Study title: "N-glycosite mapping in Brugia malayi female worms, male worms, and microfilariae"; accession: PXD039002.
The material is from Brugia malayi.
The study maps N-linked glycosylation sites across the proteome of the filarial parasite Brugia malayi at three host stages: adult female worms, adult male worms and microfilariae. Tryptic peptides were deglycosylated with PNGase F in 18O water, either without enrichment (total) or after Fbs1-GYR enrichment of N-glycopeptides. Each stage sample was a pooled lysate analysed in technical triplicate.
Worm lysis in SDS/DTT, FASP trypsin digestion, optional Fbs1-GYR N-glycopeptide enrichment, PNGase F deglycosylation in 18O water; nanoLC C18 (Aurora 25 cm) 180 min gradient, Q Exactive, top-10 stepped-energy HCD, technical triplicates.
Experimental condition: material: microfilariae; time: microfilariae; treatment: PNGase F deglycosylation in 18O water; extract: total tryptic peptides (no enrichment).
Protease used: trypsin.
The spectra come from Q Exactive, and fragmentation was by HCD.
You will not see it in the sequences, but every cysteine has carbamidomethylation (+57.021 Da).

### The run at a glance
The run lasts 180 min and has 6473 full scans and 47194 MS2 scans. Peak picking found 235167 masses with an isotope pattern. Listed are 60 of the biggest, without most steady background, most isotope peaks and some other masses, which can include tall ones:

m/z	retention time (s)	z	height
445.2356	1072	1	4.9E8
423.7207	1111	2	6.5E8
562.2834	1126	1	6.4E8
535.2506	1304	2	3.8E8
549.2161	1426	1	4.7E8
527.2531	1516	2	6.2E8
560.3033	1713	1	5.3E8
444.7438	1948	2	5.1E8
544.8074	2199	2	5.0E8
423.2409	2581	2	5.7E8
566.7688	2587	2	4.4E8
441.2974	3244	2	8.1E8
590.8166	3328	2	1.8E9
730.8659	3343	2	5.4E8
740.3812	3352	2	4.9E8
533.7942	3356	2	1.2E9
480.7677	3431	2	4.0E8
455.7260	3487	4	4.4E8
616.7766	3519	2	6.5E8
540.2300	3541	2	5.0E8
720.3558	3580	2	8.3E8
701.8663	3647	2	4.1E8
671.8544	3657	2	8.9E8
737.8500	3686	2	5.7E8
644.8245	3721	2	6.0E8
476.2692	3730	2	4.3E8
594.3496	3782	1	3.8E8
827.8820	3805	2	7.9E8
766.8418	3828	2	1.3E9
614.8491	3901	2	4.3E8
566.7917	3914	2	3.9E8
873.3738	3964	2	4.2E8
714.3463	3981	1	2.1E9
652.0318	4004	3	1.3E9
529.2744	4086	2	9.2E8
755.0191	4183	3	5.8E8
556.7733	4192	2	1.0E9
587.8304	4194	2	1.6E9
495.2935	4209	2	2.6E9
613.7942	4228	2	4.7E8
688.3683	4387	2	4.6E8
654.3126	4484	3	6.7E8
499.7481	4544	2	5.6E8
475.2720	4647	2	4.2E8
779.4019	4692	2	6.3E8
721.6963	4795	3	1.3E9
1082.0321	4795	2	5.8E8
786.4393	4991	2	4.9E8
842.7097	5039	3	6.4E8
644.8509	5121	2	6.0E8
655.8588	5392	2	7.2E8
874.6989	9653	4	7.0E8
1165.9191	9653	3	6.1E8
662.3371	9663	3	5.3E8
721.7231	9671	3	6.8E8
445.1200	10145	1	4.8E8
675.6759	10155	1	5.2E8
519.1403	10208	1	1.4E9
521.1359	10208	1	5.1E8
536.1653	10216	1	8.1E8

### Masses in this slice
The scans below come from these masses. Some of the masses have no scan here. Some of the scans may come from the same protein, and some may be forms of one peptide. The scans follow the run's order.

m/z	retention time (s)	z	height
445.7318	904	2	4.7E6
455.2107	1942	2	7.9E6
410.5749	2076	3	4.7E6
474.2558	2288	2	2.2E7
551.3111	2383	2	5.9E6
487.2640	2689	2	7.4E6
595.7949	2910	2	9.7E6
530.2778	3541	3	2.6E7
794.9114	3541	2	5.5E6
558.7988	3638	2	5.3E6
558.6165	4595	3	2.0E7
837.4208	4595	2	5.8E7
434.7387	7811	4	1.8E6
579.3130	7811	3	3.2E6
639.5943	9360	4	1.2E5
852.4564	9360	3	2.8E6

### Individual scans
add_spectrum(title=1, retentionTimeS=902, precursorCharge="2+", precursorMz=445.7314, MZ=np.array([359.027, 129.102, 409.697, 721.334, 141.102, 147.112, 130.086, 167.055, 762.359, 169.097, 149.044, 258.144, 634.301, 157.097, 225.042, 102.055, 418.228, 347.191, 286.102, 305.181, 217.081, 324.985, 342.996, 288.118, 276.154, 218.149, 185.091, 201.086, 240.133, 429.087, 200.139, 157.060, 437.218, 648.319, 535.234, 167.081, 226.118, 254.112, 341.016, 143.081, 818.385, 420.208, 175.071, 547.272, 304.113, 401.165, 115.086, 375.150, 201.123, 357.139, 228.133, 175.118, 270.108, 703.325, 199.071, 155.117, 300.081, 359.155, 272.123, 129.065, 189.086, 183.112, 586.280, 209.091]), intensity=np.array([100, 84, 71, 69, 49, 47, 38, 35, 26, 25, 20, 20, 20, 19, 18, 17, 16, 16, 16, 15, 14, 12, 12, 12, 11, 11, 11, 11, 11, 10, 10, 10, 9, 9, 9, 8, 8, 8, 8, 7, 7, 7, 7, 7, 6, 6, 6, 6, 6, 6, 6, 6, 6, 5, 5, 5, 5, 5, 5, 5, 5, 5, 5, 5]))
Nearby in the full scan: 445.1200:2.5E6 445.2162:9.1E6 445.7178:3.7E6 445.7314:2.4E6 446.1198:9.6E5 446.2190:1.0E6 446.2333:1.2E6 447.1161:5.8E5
Candidate peptides:
  KNLDDSAK, probability 0.99
Source protein: Myosin heavy chain B (MHC B), putative (Bm3307, A0A4E9FJB5)
Explained peaks: {"y1-H2O": 129.102, "y1": 147.112, "y1-NH3": 130.086, "y7": 762.359, "y3": 305.181, "y2": 218.149, "y2-H2O": 200.139, "p-NH3 2+": 437.218, "y6": 648.319, "y5": 535.234, "b2-NH3": 226.118, "y4": 420.208, "y2-NH3": 201.123, "b5": 586.280}

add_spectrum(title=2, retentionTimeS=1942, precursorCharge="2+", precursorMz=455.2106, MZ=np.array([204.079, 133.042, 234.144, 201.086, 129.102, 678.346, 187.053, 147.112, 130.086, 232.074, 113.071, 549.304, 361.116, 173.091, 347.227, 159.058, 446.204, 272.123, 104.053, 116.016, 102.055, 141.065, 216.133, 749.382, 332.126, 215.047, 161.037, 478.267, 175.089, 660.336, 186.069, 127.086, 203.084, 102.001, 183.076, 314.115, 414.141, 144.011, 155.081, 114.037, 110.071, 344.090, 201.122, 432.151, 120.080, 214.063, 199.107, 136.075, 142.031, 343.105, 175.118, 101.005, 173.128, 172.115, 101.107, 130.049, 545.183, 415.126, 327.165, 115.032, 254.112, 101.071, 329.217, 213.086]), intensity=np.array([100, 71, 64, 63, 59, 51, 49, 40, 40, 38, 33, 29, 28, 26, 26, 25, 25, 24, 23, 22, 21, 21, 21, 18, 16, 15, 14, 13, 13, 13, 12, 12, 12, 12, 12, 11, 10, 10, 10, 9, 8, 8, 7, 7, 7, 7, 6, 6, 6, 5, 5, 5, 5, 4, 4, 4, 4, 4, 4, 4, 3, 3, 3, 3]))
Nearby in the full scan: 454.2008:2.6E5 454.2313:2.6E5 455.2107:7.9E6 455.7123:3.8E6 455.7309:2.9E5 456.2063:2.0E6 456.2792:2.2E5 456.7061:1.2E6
Candidate peptides:
  CAEAMLSK, probability 0.99
Source protein: Myosin heavy chain B (MHC B), putative (Bm3307, A0A4E9FJB5)
Explained peaks: {"a2": 204.079, "a1": 133.042, "y2": 234.144, "AE internal": 201.086, "y1-H2O": 129.102, "y6": 678.346, "y1": 147.112, "y1-NH3": 130.086, "b2": 232.074, "y5": 549.304, "b3": 361.116, "AE-CO internal": 173.091, "y3": 347.227, "p-H2O 2+": 446.204, "AEA internal": 272.123, "M immonium": 104.053, "E immonium": 102.055, "y2-H2O": 216.133, "y7": 749.382, "EAM internal": 332.126, "y4": 478.267, "AM-CO internal": 175.089, "y6-H2O": 660.336, "AM internal": 203.084, "AE-H2O internal": 183.076, "EAM-H2O internal": 314.115, "b4-H2O": 414.141, "LS internal": 201.122, "b4": 432.151, "b2-H2O": 214.063, "b3-H2O": 343.105, "LS-CO internal": 173.128, "K immonium": 101.107, "b5-H2O": 545.183, "AEA-H2O internal": 254.112, "y3-H2O": 329.217}

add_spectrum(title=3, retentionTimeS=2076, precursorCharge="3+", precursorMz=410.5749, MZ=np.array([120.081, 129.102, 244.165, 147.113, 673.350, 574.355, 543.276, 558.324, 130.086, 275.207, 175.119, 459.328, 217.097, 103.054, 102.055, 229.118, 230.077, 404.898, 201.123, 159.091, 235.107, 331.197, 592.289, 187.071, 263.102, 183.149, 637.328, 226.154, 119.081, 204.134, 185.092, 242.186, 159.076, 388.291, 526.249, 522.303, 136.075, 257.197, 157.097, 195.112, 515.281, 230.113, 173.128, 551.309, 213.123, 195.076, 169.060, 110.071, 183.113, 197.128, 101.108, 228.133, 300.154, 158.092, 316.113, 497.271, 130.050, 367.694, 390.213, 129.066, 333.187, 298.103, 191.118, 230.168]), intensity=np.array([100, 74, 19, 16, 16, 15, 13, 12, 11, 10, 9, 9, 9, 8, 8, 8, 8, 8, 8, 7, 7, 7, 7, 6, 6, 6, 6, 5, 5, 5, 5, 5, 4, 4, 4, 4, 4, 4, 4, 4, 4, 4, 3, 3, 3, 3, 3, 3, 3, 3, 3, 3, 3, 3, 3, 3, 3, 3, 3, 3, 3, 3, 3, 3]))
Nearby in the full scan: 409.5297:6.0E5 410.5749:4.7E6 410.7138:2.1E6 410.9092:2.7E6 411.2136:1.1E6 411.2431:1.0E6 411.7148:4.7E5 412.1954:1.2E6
Candidate peptides:
  KVEGEIDALKK, probability 0.99
Source protein: Myosin heavy chain B (MHC B), putative (Bm3307, A0A4E9FJB5)
Explained peaks: {"y1-H2O": 129.102, "y1": 147.113, "y5": 574.355, "b5": 543.276, "y1-NH3": 130.086, "y2": 275.207, "y4": 459.328, "E immonium": 102.055, "p-NH3 3+": 404.898, "y3": 388.291, "b5-NH3": 526.249, "y2-H2O": 257.197, "a5": 515.281, "y10 2+": 551.309, "a1": 101.108, "y4 2+": 230.168}

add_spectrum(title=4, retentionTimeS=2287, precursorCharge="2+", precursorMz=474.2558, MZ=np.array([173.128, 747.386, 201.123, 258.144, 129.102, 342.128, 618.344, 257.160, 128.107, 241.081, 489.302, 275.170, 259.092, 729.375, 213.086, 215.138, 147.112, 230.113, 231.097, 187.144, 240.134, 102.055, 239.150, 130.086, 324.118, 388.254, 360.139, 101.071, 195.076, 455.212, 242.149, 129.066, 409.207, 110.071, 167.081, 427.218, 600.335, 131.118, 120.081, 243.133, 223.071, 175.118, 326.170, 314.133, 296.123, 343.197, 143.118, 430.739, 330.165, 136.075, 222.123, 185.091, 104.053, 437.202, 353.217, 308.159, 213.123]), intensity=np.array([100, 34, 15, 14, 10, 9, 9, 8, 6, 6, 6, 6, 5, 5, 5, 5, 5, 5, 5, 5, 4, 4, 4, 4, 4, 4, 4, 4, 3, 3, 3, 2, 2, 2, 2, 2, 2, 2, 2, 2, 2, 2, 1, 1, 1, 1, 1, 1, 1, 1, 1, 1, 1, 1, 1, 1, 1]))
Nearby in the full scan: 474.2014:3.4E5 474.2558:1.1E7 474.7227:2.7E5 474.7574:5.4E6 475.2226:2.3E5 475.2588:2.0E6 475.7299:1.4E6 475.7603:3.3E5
Candidate peptides:
  SLEETLQK, probability 0.99
Source protein: Myosin heavy chain B (MHC B), putative (Bm3307, A0A4E9FJB5)
Explained peaks: {"a2": 173.128, "y6": 747.386, "b2": 201.123, "y2-NH3": 258.144, "y1-H2O": 129.102, "EET-H2O internal": 342.128, "y5": 618.344, "y2-H2O": 257.160, "EE-H2O internal": 241.081, "y4": 489.302, "y2": 275.170, "EE internal": 259.092, "y6-H2O": 729.375, "ET-H2O internal": 213.086, "TL internal": 215.138, "y1": 147.112, "ET internal": 231.097, "TL-CO internal": 187.144, "E immonium": 102.055, "y1-NH3": 130.086, "y3": 388.254, "EET internal": 360.139, "Q immonium": 101.071, "LQ internal": 242.149, "y5-H2O": 600.335, "LE internal": 243.133, "TLQ internal": 343.197, "y7 2+": 430.739, "b3": 330.165}

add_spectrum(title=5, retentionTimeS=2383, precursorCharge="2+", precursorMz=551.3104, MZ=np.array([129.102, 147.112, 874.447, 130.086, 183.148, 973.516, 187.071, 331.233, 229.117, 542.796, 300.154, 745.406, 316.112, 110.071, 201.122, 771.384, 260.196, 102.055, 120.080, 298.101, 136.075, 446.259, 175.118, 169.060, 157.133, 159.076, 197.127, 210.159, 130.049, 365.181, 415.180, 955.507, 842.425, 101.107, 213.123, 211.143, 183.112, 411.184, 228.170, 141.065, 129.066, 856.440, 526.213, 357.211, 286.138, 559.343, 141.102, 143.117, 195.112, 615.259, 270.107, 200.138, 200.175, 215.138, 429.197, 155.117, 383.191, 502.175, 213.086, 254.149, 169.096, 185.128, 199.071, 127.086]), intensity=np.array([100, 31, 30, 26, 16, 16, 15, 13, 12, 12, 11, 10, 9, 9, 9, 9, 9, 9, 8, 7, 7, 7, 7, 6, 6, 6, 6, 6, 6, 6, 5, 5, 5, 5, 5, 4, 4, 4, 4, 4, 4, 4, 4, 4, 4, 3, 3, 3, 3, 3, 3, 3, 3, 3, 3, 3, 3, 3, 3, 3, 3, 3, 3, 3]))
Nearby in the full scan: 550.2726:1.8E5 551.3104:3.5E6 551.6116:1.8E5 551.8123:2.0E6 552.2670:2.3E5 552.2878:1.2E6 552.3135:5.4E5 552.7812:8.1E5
Against scan 3, the neutral mass is about 128.10 Da lighter. Shared peaks include that scan's y1. Moved by the same mass: scan 3's y3 to 260.196 (y2 here), y4 to 331.233 (y3 here), y5 to 446.259 (y4 here).
Candidate peptides:
  KVEGEIDALK, probability 0.99
Source protein: Myosin heavy chain B (MHC B), putative (Bm3307, A0A4E9FJB5)
Explained peaks: {"y1-H2O": 129.102, "y1": 147.112, "y8": 874.447, "y1-NH3": 130.086, "y9": 973.516, "y3": 331.233, "p-NH3 2+": 542.796, "GEI internal": 300.154, "y7": 745.406, "EGE internal": 316.112, "b7": 771.384, "y2": 260.196, "E immonium": 102.055, "EGE-H2O internal": 298.101, "y4": 446.259, "b2-H2O": 210.159, "VEGE internal": 415.180, "b9": 955.507, "b8": 842.425, "a1": 101.107, "b2-NH3": 211.143, "b2": 228.170, "y8-H2O": 856.440, "b3": 357.211, "VEG internal": 286.138, "y5": 559.343, "a2": 200.175, "EGEI internal": 429.197}

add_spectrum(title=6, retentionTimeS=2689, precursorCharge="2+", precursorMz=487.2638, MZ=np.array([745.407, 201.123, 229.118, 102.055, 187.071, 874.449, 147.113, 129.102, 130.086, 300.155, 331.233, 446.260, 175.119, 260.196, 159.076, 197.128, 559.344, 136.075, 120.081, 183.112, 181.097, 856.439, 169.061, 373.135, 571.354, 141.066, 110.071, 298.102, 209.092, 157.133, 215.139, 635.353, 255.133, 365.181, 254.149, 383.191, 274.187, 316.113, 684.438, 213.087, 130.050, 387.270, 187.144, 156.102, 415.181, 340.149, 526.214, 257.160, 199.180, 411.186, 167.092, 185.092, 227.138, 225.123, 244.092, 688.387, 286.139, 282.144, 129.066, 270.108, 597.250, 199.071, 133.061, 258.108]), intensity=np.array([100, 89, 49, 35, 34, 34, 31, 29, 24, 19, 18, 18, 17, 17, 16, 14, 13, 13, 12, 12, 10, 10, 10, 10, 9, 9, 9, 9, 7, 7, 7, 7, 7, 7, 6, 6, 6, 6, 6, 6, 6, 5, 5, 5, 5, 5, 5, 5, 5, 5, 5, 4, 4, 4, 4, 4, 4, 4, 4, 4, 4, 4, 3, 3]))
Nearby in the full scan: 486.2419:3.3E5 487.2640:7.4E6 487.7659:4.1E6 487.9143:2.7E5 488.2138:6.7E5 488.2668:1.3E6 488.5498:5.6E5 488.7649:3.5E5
Relative to scan 5, this peptide measures about 128.09 Da lighter. Recurring here: scan 5's y1, y2, y3, y4, y5, y7 and y8. Shifted by that mass: scan 5's b3 to 229.118 (b2 here).
Candidate peptides:
  VEGEIDALK, probability 0.99
Source protein: Myosin heavy chain B (MHC B), putative (Bm3307, A0A4E9FJB5)
Explained peaks: {"y7": 745.407, "a2": 201.123, "b2": 229.118, "E immonium": 102.055, "EG internal": 187.071, "y8": 874.449, "y1": 147.113, "y1-H2O": 129.102, "y1-NH3": 130.086, "GEI internal": 300.155, "y3": 331.233, "y4": 446.260, "y2": 260.196, "EG-CO internal": 159.076, "y5": 559.344, "y8-H2O": 856.439, "EG-H2O internal": 169.061, "EGE-H2O internal": 298.102, "EGE internal": 316.113, "b4": 415.181, "y6": 688.387, "b3": 286.139, "GEI-H2O internal": 282.144}

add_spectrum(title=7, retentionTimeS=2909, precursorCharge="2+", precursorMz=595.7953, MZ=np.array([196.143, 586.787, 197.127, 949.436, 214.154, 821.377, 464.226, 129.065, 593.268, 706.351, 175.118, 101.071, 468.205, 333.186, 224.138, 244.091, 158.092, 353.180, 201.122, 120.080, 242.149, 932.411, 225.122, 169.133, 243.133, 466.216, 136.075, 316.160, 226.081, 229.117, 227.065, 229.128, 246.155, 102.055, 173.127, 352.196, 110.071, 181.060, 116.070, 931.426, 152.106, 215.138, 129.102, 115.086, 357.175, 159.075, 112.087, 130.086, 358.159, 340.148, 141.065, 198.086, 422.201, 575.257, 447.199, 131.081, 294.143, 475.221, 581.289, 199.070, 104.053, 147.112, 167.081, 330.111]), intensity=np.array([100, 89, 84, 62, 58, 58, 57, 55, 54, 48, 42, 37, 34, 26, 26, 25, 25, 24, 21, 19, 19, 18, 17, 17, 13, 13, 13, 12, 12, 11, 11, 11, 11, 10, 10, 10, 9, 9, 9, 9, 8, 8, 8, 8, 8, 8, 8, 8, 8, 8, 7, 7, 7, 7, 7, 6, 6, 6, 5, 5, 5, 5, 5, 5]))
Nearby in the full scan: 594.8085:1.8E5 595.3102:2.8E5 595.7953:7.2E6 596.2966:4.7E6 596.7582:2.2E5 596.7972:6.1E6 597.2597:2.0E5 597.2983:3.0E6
Candidate peptides:
  QIQDLEMSAR, probability 0.99
Source protein: Myosin heavy chain B (MHC B), putative (Bm3307, A0A4E9FJB5)
Explained peaks: {"p-H2O 2+": 586.787, "y8": 949.436, "a2": 214.154, "y7": 821.377, "y4": 464.226, "y5": 593.268, "y6": 706.351, "y1": 175.118, "a1": 101.071, "b4-NH3": 468.205, "y3": 333.186, "b2-H2O": 224.138, "QD internal": 244.091, "y1-NH3": 158.092, "b3-NH3": 353.180, "DL-CO internal": 201.122, "b2": 242.149, "y8-NH3": 932.411, "b2-NH3": 225.122, "LE internal": 243.133, "y8-H2O 2+": 466.216, "y3-NH3": 316.160, "DL internal": 229.117, "y2-NH3": 229.128, "y2": 246.155, "E immonium": 102.055, "b3-H2O": 352.196, "y8-H2O": 931.426, "LE-CO internal": 215.138, "IQD internal": 357.175, "SA internal": 159.075, "R-NH3 immonium": 112.087, "DLE internal": 358.159, "DLE-H2O internal": 340.148, "SA-H2O internal": 141.065, "y5-H2O": 575.257, "y4-NH3": 447.199, "SA-CO internal": 131.081, "y8 2+": 475.221, "b5-NH3": 581.289, "M immonium": 104.053}

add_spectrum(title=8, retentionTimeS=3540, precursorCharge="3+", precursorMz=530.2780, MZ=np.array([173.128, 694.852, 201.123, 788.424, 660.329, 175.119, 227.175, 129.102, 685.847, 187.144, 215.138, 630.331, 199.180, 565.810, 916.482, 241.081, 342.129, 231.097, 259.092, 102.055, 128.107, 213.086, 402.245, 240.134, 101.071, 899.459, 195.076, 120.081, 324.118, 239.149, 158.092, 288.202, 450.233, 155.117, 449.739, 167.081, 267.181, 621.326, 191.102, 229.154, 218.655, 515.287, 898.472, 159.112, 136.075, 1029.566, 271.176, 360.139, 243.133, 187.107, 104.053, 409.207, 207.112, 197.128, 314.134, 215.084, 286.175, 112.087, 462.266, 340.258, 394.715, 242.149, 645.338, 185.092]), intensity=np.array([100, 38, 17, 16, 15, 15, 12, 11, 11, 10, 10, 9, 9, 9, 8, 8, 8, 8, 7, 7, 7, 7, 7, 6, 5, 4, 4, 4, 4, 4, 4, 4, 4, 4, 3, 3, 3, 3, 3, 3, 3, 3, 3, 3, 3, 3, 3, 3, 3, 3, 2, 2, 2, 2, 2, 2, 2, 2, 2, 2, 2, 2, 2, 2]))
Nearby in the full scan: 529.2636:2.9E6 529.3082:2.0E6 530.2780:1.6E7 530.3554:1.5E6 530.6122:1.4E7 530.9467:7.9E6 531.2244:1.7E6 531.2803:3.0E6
Against scan 4, this peptide measures about 641.32 Da heavier. Shared peaks include scan 4's b2. Moved by the same mass: scan 4's y1 to 788.424 (y6 here), y2 to 916.482 (y7 here), y3 to 1029.566 (y8 here).
Candidate peptides:
  SLEETLQKEENLR, probability 0.99
Source protein: Myosin heavy chain B (MHC B), putative (Bm3307, A0A4E9FJB5)
Explained peaks: {"a2": 173.128, "y11 2+": 694.852, "b2": 201.123, "y6": 788.424, "y5": 660.329, "y1": 175.119, "y11-H2O 2+": 685.847, "TL-CO internal": 187.144, "TL internal": 215.138, "y10 2+": 630.331, "y9 2+": 565.810, "y7": 916.482, "EE-H2O internal": 241.081, "EET-H2O internal": 342.129, "ET internal": 231.097, "EE internal": 259.092, "E immonium": 102.055, "ET-H2O internal": 213.086, "y3": 402.245, "Q immonium": 101.071, "y7-NH3": 899.459, "y1-NH3": 158.092, "y2": 288.202, "y7-NH3 2+": 450.233, "y7-H2O 2+": 449.739, "y10-H2O 2+": 621.326, "y8 2+": 515.287, "y7-H2O": 898.472, "y8": 1029.566, "y2-NH3": 271.176, "EET internal": 360.139, "LE internal": 243.133, "TL-H2O internal": 197.128, "R-NH3 immonium": 112.087, "y6 2+": 394.715, "LQ internal": 242.149}

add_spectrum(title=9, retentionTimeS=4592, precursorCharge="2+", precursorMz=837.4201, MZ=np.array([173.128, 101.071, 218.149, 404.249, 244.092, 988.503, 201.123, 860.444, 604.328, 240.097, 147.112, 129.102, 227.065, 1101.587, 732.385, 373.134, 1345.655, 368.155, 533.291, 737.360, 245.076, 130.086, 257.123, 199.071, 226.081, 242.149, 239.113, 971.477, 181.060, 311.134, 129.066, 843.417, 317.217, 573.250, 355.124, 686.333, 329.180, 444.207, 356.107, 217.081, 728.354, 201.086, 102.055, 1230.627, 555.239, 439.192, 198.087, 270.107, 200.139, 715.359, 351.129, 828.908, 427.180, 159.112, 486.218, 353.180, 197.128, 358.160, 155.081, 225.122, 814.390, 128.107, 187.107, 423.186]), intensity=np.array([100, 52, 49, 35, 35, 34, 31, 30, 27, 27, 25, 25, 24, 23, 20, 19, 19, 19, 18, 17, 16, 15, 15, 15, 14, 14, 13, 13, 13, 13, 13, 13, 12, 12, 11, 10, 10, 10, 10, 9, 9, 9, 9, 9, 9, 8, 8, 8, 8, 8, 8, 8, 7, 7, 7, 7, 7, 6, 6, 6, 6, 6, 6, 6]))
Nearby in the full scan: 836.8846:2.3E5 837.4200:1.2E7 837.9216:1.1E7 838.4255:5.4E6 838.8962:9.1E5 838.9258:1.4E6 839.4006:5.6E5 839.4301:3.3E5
Candidate peptides:
  SLQDELQQQAESVAK, probability 0.99
Source protein: Myosin heavy chain B (MHC B), putative (Bm3307, A0A4E9FJB5)
Explained peaks: {"a2": 173.128, "Q immonium": 101.071, "y2": 218.149, "y4": 404.249, "QD internal": 244.092, "y9": 988.503, "b2": 201.123, "y8": 860.444, "y6": 604.328, "y1": 147.112, "y1-H2O": 129.102, "DE-H2O internal": 227.065, "y10": 1101.587, "y7": 732.385, "QDE internal": 373.134, "y12": 1345.655, "y5": 533.291, "y13 2+": 737.360, "DE internal": 245.076, "y1-NH3": 130.086, "QQ internal": 257.123, "ES-H2O internal": 199.071, "LQ internal": 242.149, "y9-NH3": 971.477, "y8-NH3": 843.417, "y3": 317.217, "b5": 573.250, "QDE-H2O internal": 355.124, "b6": 686.333, "b3": 329.180, "b4": 444.207, "ES internal": 217.081, "y13-H2O 2+": 728.354, "AE internal": 201.086, "E immonium": 102.055, "y11": 1230.627, "b5-H2O": 555.239, "y2-H2O": 200.139, "y7-NH3": 715.359, "p-NH3 2+": 828.908, "b4-NH3": 427.180, "SV-CO internal": 159.112, "LQDE internal": 486.218, "DEL internal": 358.160, "b7": 814.390, "SV internal": 187.107}

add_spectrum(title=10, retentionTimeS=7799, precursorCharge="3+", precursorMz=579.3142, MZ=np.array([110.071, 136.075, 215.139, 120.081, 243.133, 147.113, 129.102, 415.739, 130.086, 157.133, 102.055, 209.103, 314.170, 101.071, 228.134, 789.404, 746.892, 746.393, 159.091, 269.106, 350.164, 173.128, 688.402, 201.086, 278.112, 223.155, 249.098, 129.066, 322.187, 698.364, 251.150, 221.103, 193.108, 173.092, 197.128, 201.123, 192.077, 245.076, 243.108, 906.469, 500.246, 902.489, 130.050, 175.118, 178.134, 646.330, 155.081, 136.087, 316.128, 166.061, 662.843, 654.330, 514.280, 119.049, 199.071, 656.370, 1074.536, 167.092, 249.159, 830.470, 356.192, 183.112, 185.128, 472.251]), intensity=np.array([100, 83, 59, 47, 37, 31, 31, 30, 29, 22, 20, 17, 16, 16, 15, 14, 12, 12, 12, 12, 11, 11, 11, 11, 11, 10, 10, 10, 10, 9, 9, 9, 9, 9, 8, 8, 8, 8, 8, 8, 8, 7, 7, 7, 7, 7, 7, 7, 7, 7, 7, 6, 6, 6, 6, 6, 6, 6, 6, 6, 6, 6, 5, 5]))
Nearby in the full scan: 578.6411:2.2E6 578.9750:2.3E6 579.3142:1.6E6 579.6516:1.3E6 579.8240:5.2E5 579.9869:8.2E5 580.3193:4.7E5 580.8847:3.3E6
Candidate peptides:
  AGVLAHLEDVRDEALK, probability 0.90
Source protein: Myosin heavy chain B (MHC B), putative (Bm3307, A0A4E9FJB5)
Explained peaks: {"H immonium": 110.071, "y1": 147.113, "y1-H2O": 129.102, "y7 2+": 415.739, "y1-NH3": 130.086, "E immonium": 102.055, "a2": 101.071, "b3": 228.134, "y13-NH3 2+ isotope": 746.892, "y13-NH3 2+": 746.393, "b2": 129.066, "LAH internal": 322.187, "y12 2+": 698.364, "b9": 906.469, "EDVR internal": 500.246, "y11 2+": 662.843, "y11-NH3 2+": 654.330, "y9": 1074.536, "y7": 830.470}
Probable second peptide in the scan: LEAIYNQLFQHMVK [z=3] - b2 243.133, b3 314.170, y4 514.280, y6 789.404, y7 902.489

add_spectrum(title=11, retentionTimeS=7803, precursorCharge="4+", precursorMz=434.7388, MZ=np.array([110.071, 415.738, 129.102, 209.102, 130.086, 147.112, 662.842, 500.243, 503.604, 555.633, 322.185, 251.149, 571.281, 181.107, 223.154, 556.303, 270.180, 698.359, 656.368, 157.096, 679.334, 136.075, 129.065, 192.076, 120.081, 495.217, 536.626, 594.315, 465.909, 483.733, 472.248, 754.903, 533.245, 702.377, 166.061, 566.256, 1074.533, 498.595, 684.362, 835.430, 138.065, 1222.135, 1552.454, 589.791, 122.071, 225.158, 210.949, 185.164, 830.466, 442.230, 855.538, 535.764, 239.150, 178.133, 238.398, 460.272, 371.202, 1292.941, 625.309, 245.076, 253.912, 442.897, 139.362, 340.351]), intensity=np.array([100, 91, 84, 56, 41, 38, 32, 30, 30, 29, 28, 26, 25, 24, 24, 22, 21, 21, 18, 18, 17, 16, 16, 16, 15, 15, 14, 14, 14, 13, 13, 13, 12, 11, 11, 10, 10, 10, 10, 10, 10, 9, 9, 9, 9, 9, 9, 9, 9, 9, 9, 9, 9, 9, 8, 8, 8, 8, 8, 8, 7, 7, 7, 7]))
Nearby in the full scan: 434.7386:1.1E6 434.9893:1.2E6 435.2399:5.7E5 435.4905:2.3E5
The same neutral mass as scan 10, in a different charge state and at about the same time. Shared peaks include that scan's b2, y1, y7, y7 2+, y9, y11 2+ and y12 2+.
Candidate peptides:
  AGVLAHLEDVRDEALK, probability 0.99
Source protein: Myosin heavy chain B (MHC B), putative (Bm3307, A0A4E9FJB5)
Explained peaks: {"H immonium": 110.071, "y7 2+": 415.738, "y1-H2O": 129.102, "AH internal": 209.102, "y1-NH3": 130.086, "y1": 147.112, "y11 2+": 662.842, "EDVR internal": 500.243, "y13 3+": 503.604, "y15 3+": 555.633, "LAH internal": 322.185, "HL internal": 251.149, "AH-CO internal": 181.107, "HL-CO internal": 223.154, "GVL internal": 270.180, "y12 2+": 698.359, "GV internal": 157.096, "b2": 129.065, "HLED internal": 495.217, "y14 3+": 536.626, "y10 2+": 594.315, "y12 3+": 465.909, "y13 2+": 754.903, "y9": 1074.533, "y7": 830.466, "y11 3+": 442.230, "y4": 460.272, "DVR internal": 371.202, "ED internal": 245.076}

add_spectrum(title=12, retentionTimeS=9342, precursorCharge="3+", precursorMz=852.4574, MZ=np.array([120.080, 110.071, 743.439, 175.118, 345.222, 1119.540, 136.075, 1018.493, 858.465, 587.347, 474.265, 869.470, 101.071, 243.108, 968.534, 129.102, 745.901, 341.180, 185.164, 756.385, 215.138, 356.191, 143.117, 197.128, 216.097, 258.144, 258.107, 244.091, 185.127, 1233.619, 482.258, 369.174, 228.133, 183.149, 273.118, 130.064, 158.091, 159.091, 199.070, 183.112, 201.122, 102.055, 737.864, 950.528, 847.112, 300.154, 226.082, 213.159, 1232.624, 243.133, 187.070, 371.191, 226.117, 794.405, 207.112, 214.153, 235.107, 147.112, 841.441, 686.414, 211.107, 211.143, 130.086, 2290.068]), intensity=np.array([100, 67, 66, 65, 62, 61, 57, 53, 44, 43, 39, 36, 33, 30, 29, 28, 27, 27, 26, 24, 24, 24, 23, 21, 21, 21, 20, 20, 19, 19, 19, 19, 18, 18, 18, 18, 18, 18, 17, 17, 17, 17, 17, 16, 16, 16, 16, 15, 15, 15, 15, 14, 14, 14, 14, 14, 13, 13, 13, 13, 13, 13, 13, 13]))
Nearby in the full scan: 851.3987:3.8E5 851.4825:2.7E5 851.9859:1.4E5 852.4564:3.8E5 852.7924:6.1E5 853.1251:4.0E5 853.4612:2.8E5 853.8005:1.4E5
Candidate peptides:
  QSGLLDAALVLNQLTCN[+0.9840]GVLEGIR, probability 0.99
Source protein: Myosin heavy chain B (MHC B), putative (Bm3307, A0A4E9FJB5)
Explained peaks: {"y7": 743.439, "y1": 175.118, "y3": 345.222, "y10": 1119.540, "y9": 1018.493, "y8": 858.465, "y5": 587.347, "y4": 474.265, "b9": 869.470, "a1": 101.071, "NQ internal": 243.108, "b10": 968.534, "LV-CO internal": 185.164, "b8": 756.385, "LT internal": 215.138, "LNQ internal": 356.191, "LT-H2O internal": 197.128, "b2": 216.097, "SGL internal": 258.144, "DAA internal": 258.107, "AL internal": 185.127, "y11 isotope": 1233.619, "b5-NH3": 482.258, "b4-NH3": 369.174, "LN internal": 228.133, "b3": 273.118, "y1-NH3": 158.091, "b2-NH3": 199.070, "E immonium": 102.055, "y13 2+": 737.864, "b10-H2O": 950.528, "LDA internal": 300.154, "LV internal": 213.159, "y11": 1232.624, "LE internal": 243.133, "DA internal": 187.070, "LDAA internal": 371.191, "y14 2+": 794.405, "y8-NH3": 841.441, "y6": 686.414}

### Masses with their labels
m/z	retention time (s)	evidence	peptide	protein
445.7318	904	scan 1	KNLDDSAK	Myosin heavy chain B (MHC B), putative (A0A4E9FJB5)
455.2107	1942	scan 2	CAEAMLSK	Myosin heavy chain B (MHC B), putative (A0A4E9FJB5)
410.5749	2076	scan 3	KVEGEIDALKK	Myosin heavy chain B (MHC B), putative (A0A4E9FJB5)
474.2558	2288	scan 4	SLEETLQK	Myosin heavy chain B (MHC B), putative (A0A4E9FJB5)
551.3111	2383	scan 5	KVEGEIDALK	Myosin heavy chain B (MHC B), putative (A0A4E9FJB5)
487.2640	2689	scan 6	VEGEIDALK	Myosin heavy chain B (MHC B), putative (A0A4E9FJB5)
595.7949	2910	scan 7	QIQDLEMSAR	Myosin heavy chain B (MHC B), putative (A0A4E9FJB5)
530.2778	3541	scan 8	SLEETLQKEENLR	Myosin heavy chain B (MHC B), putative (A0A4E9FJB5)
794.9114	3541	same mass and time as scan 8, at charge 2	SLEETLQKEENLR	Myosin heavy chain B (MHC B), putative (A0A4E9FJB5)
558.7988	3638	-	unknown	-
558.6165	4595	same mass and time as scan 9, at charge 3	SLQDELQQQAESVAK	Myosin heavy chain B (MHC B), putative (A0A4E9FJB5)
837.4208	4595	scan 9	SLQDELQQQAESVAK	Myosin heavy chain B (MHC B), putative (A0A4E9FJB5)
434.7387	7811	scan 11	AGVLAHLEDVRDEALK	Myosin heavy chain B (MHC B), putative (A0A4E9FJB5)
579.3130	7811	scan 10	AGVLAHLEDVRDEALK	Myosin heavy chain B (MHC B), putative (A0A4E9FJB5)
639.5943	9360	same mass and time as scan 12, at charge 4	QSGLLDAALVLNQLTCN[+0.9840]GVLEGIR	Myosin heavy chain B (MHC B), putative (A0A4E9FJB5)
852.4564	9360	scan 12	QSGLLDAALVLNQLTCN[+0.9840]GVLEGIR	Myosin heavy chain B (MHC B), putative (A0A4E9FJB5)

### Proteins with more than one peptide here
- Scans 1, 2, 3, 4, 5, 6, 7, 8, 9, 10, 11 and 12: 11 peptides of Myosin heavy chain B (MHC B), putative (Bm3307, A0A4E9FJB5). These scans cover residues 692-715, 751-758, 781-796, 872-892, 956-976 and 991-1005 of its 1970 residues.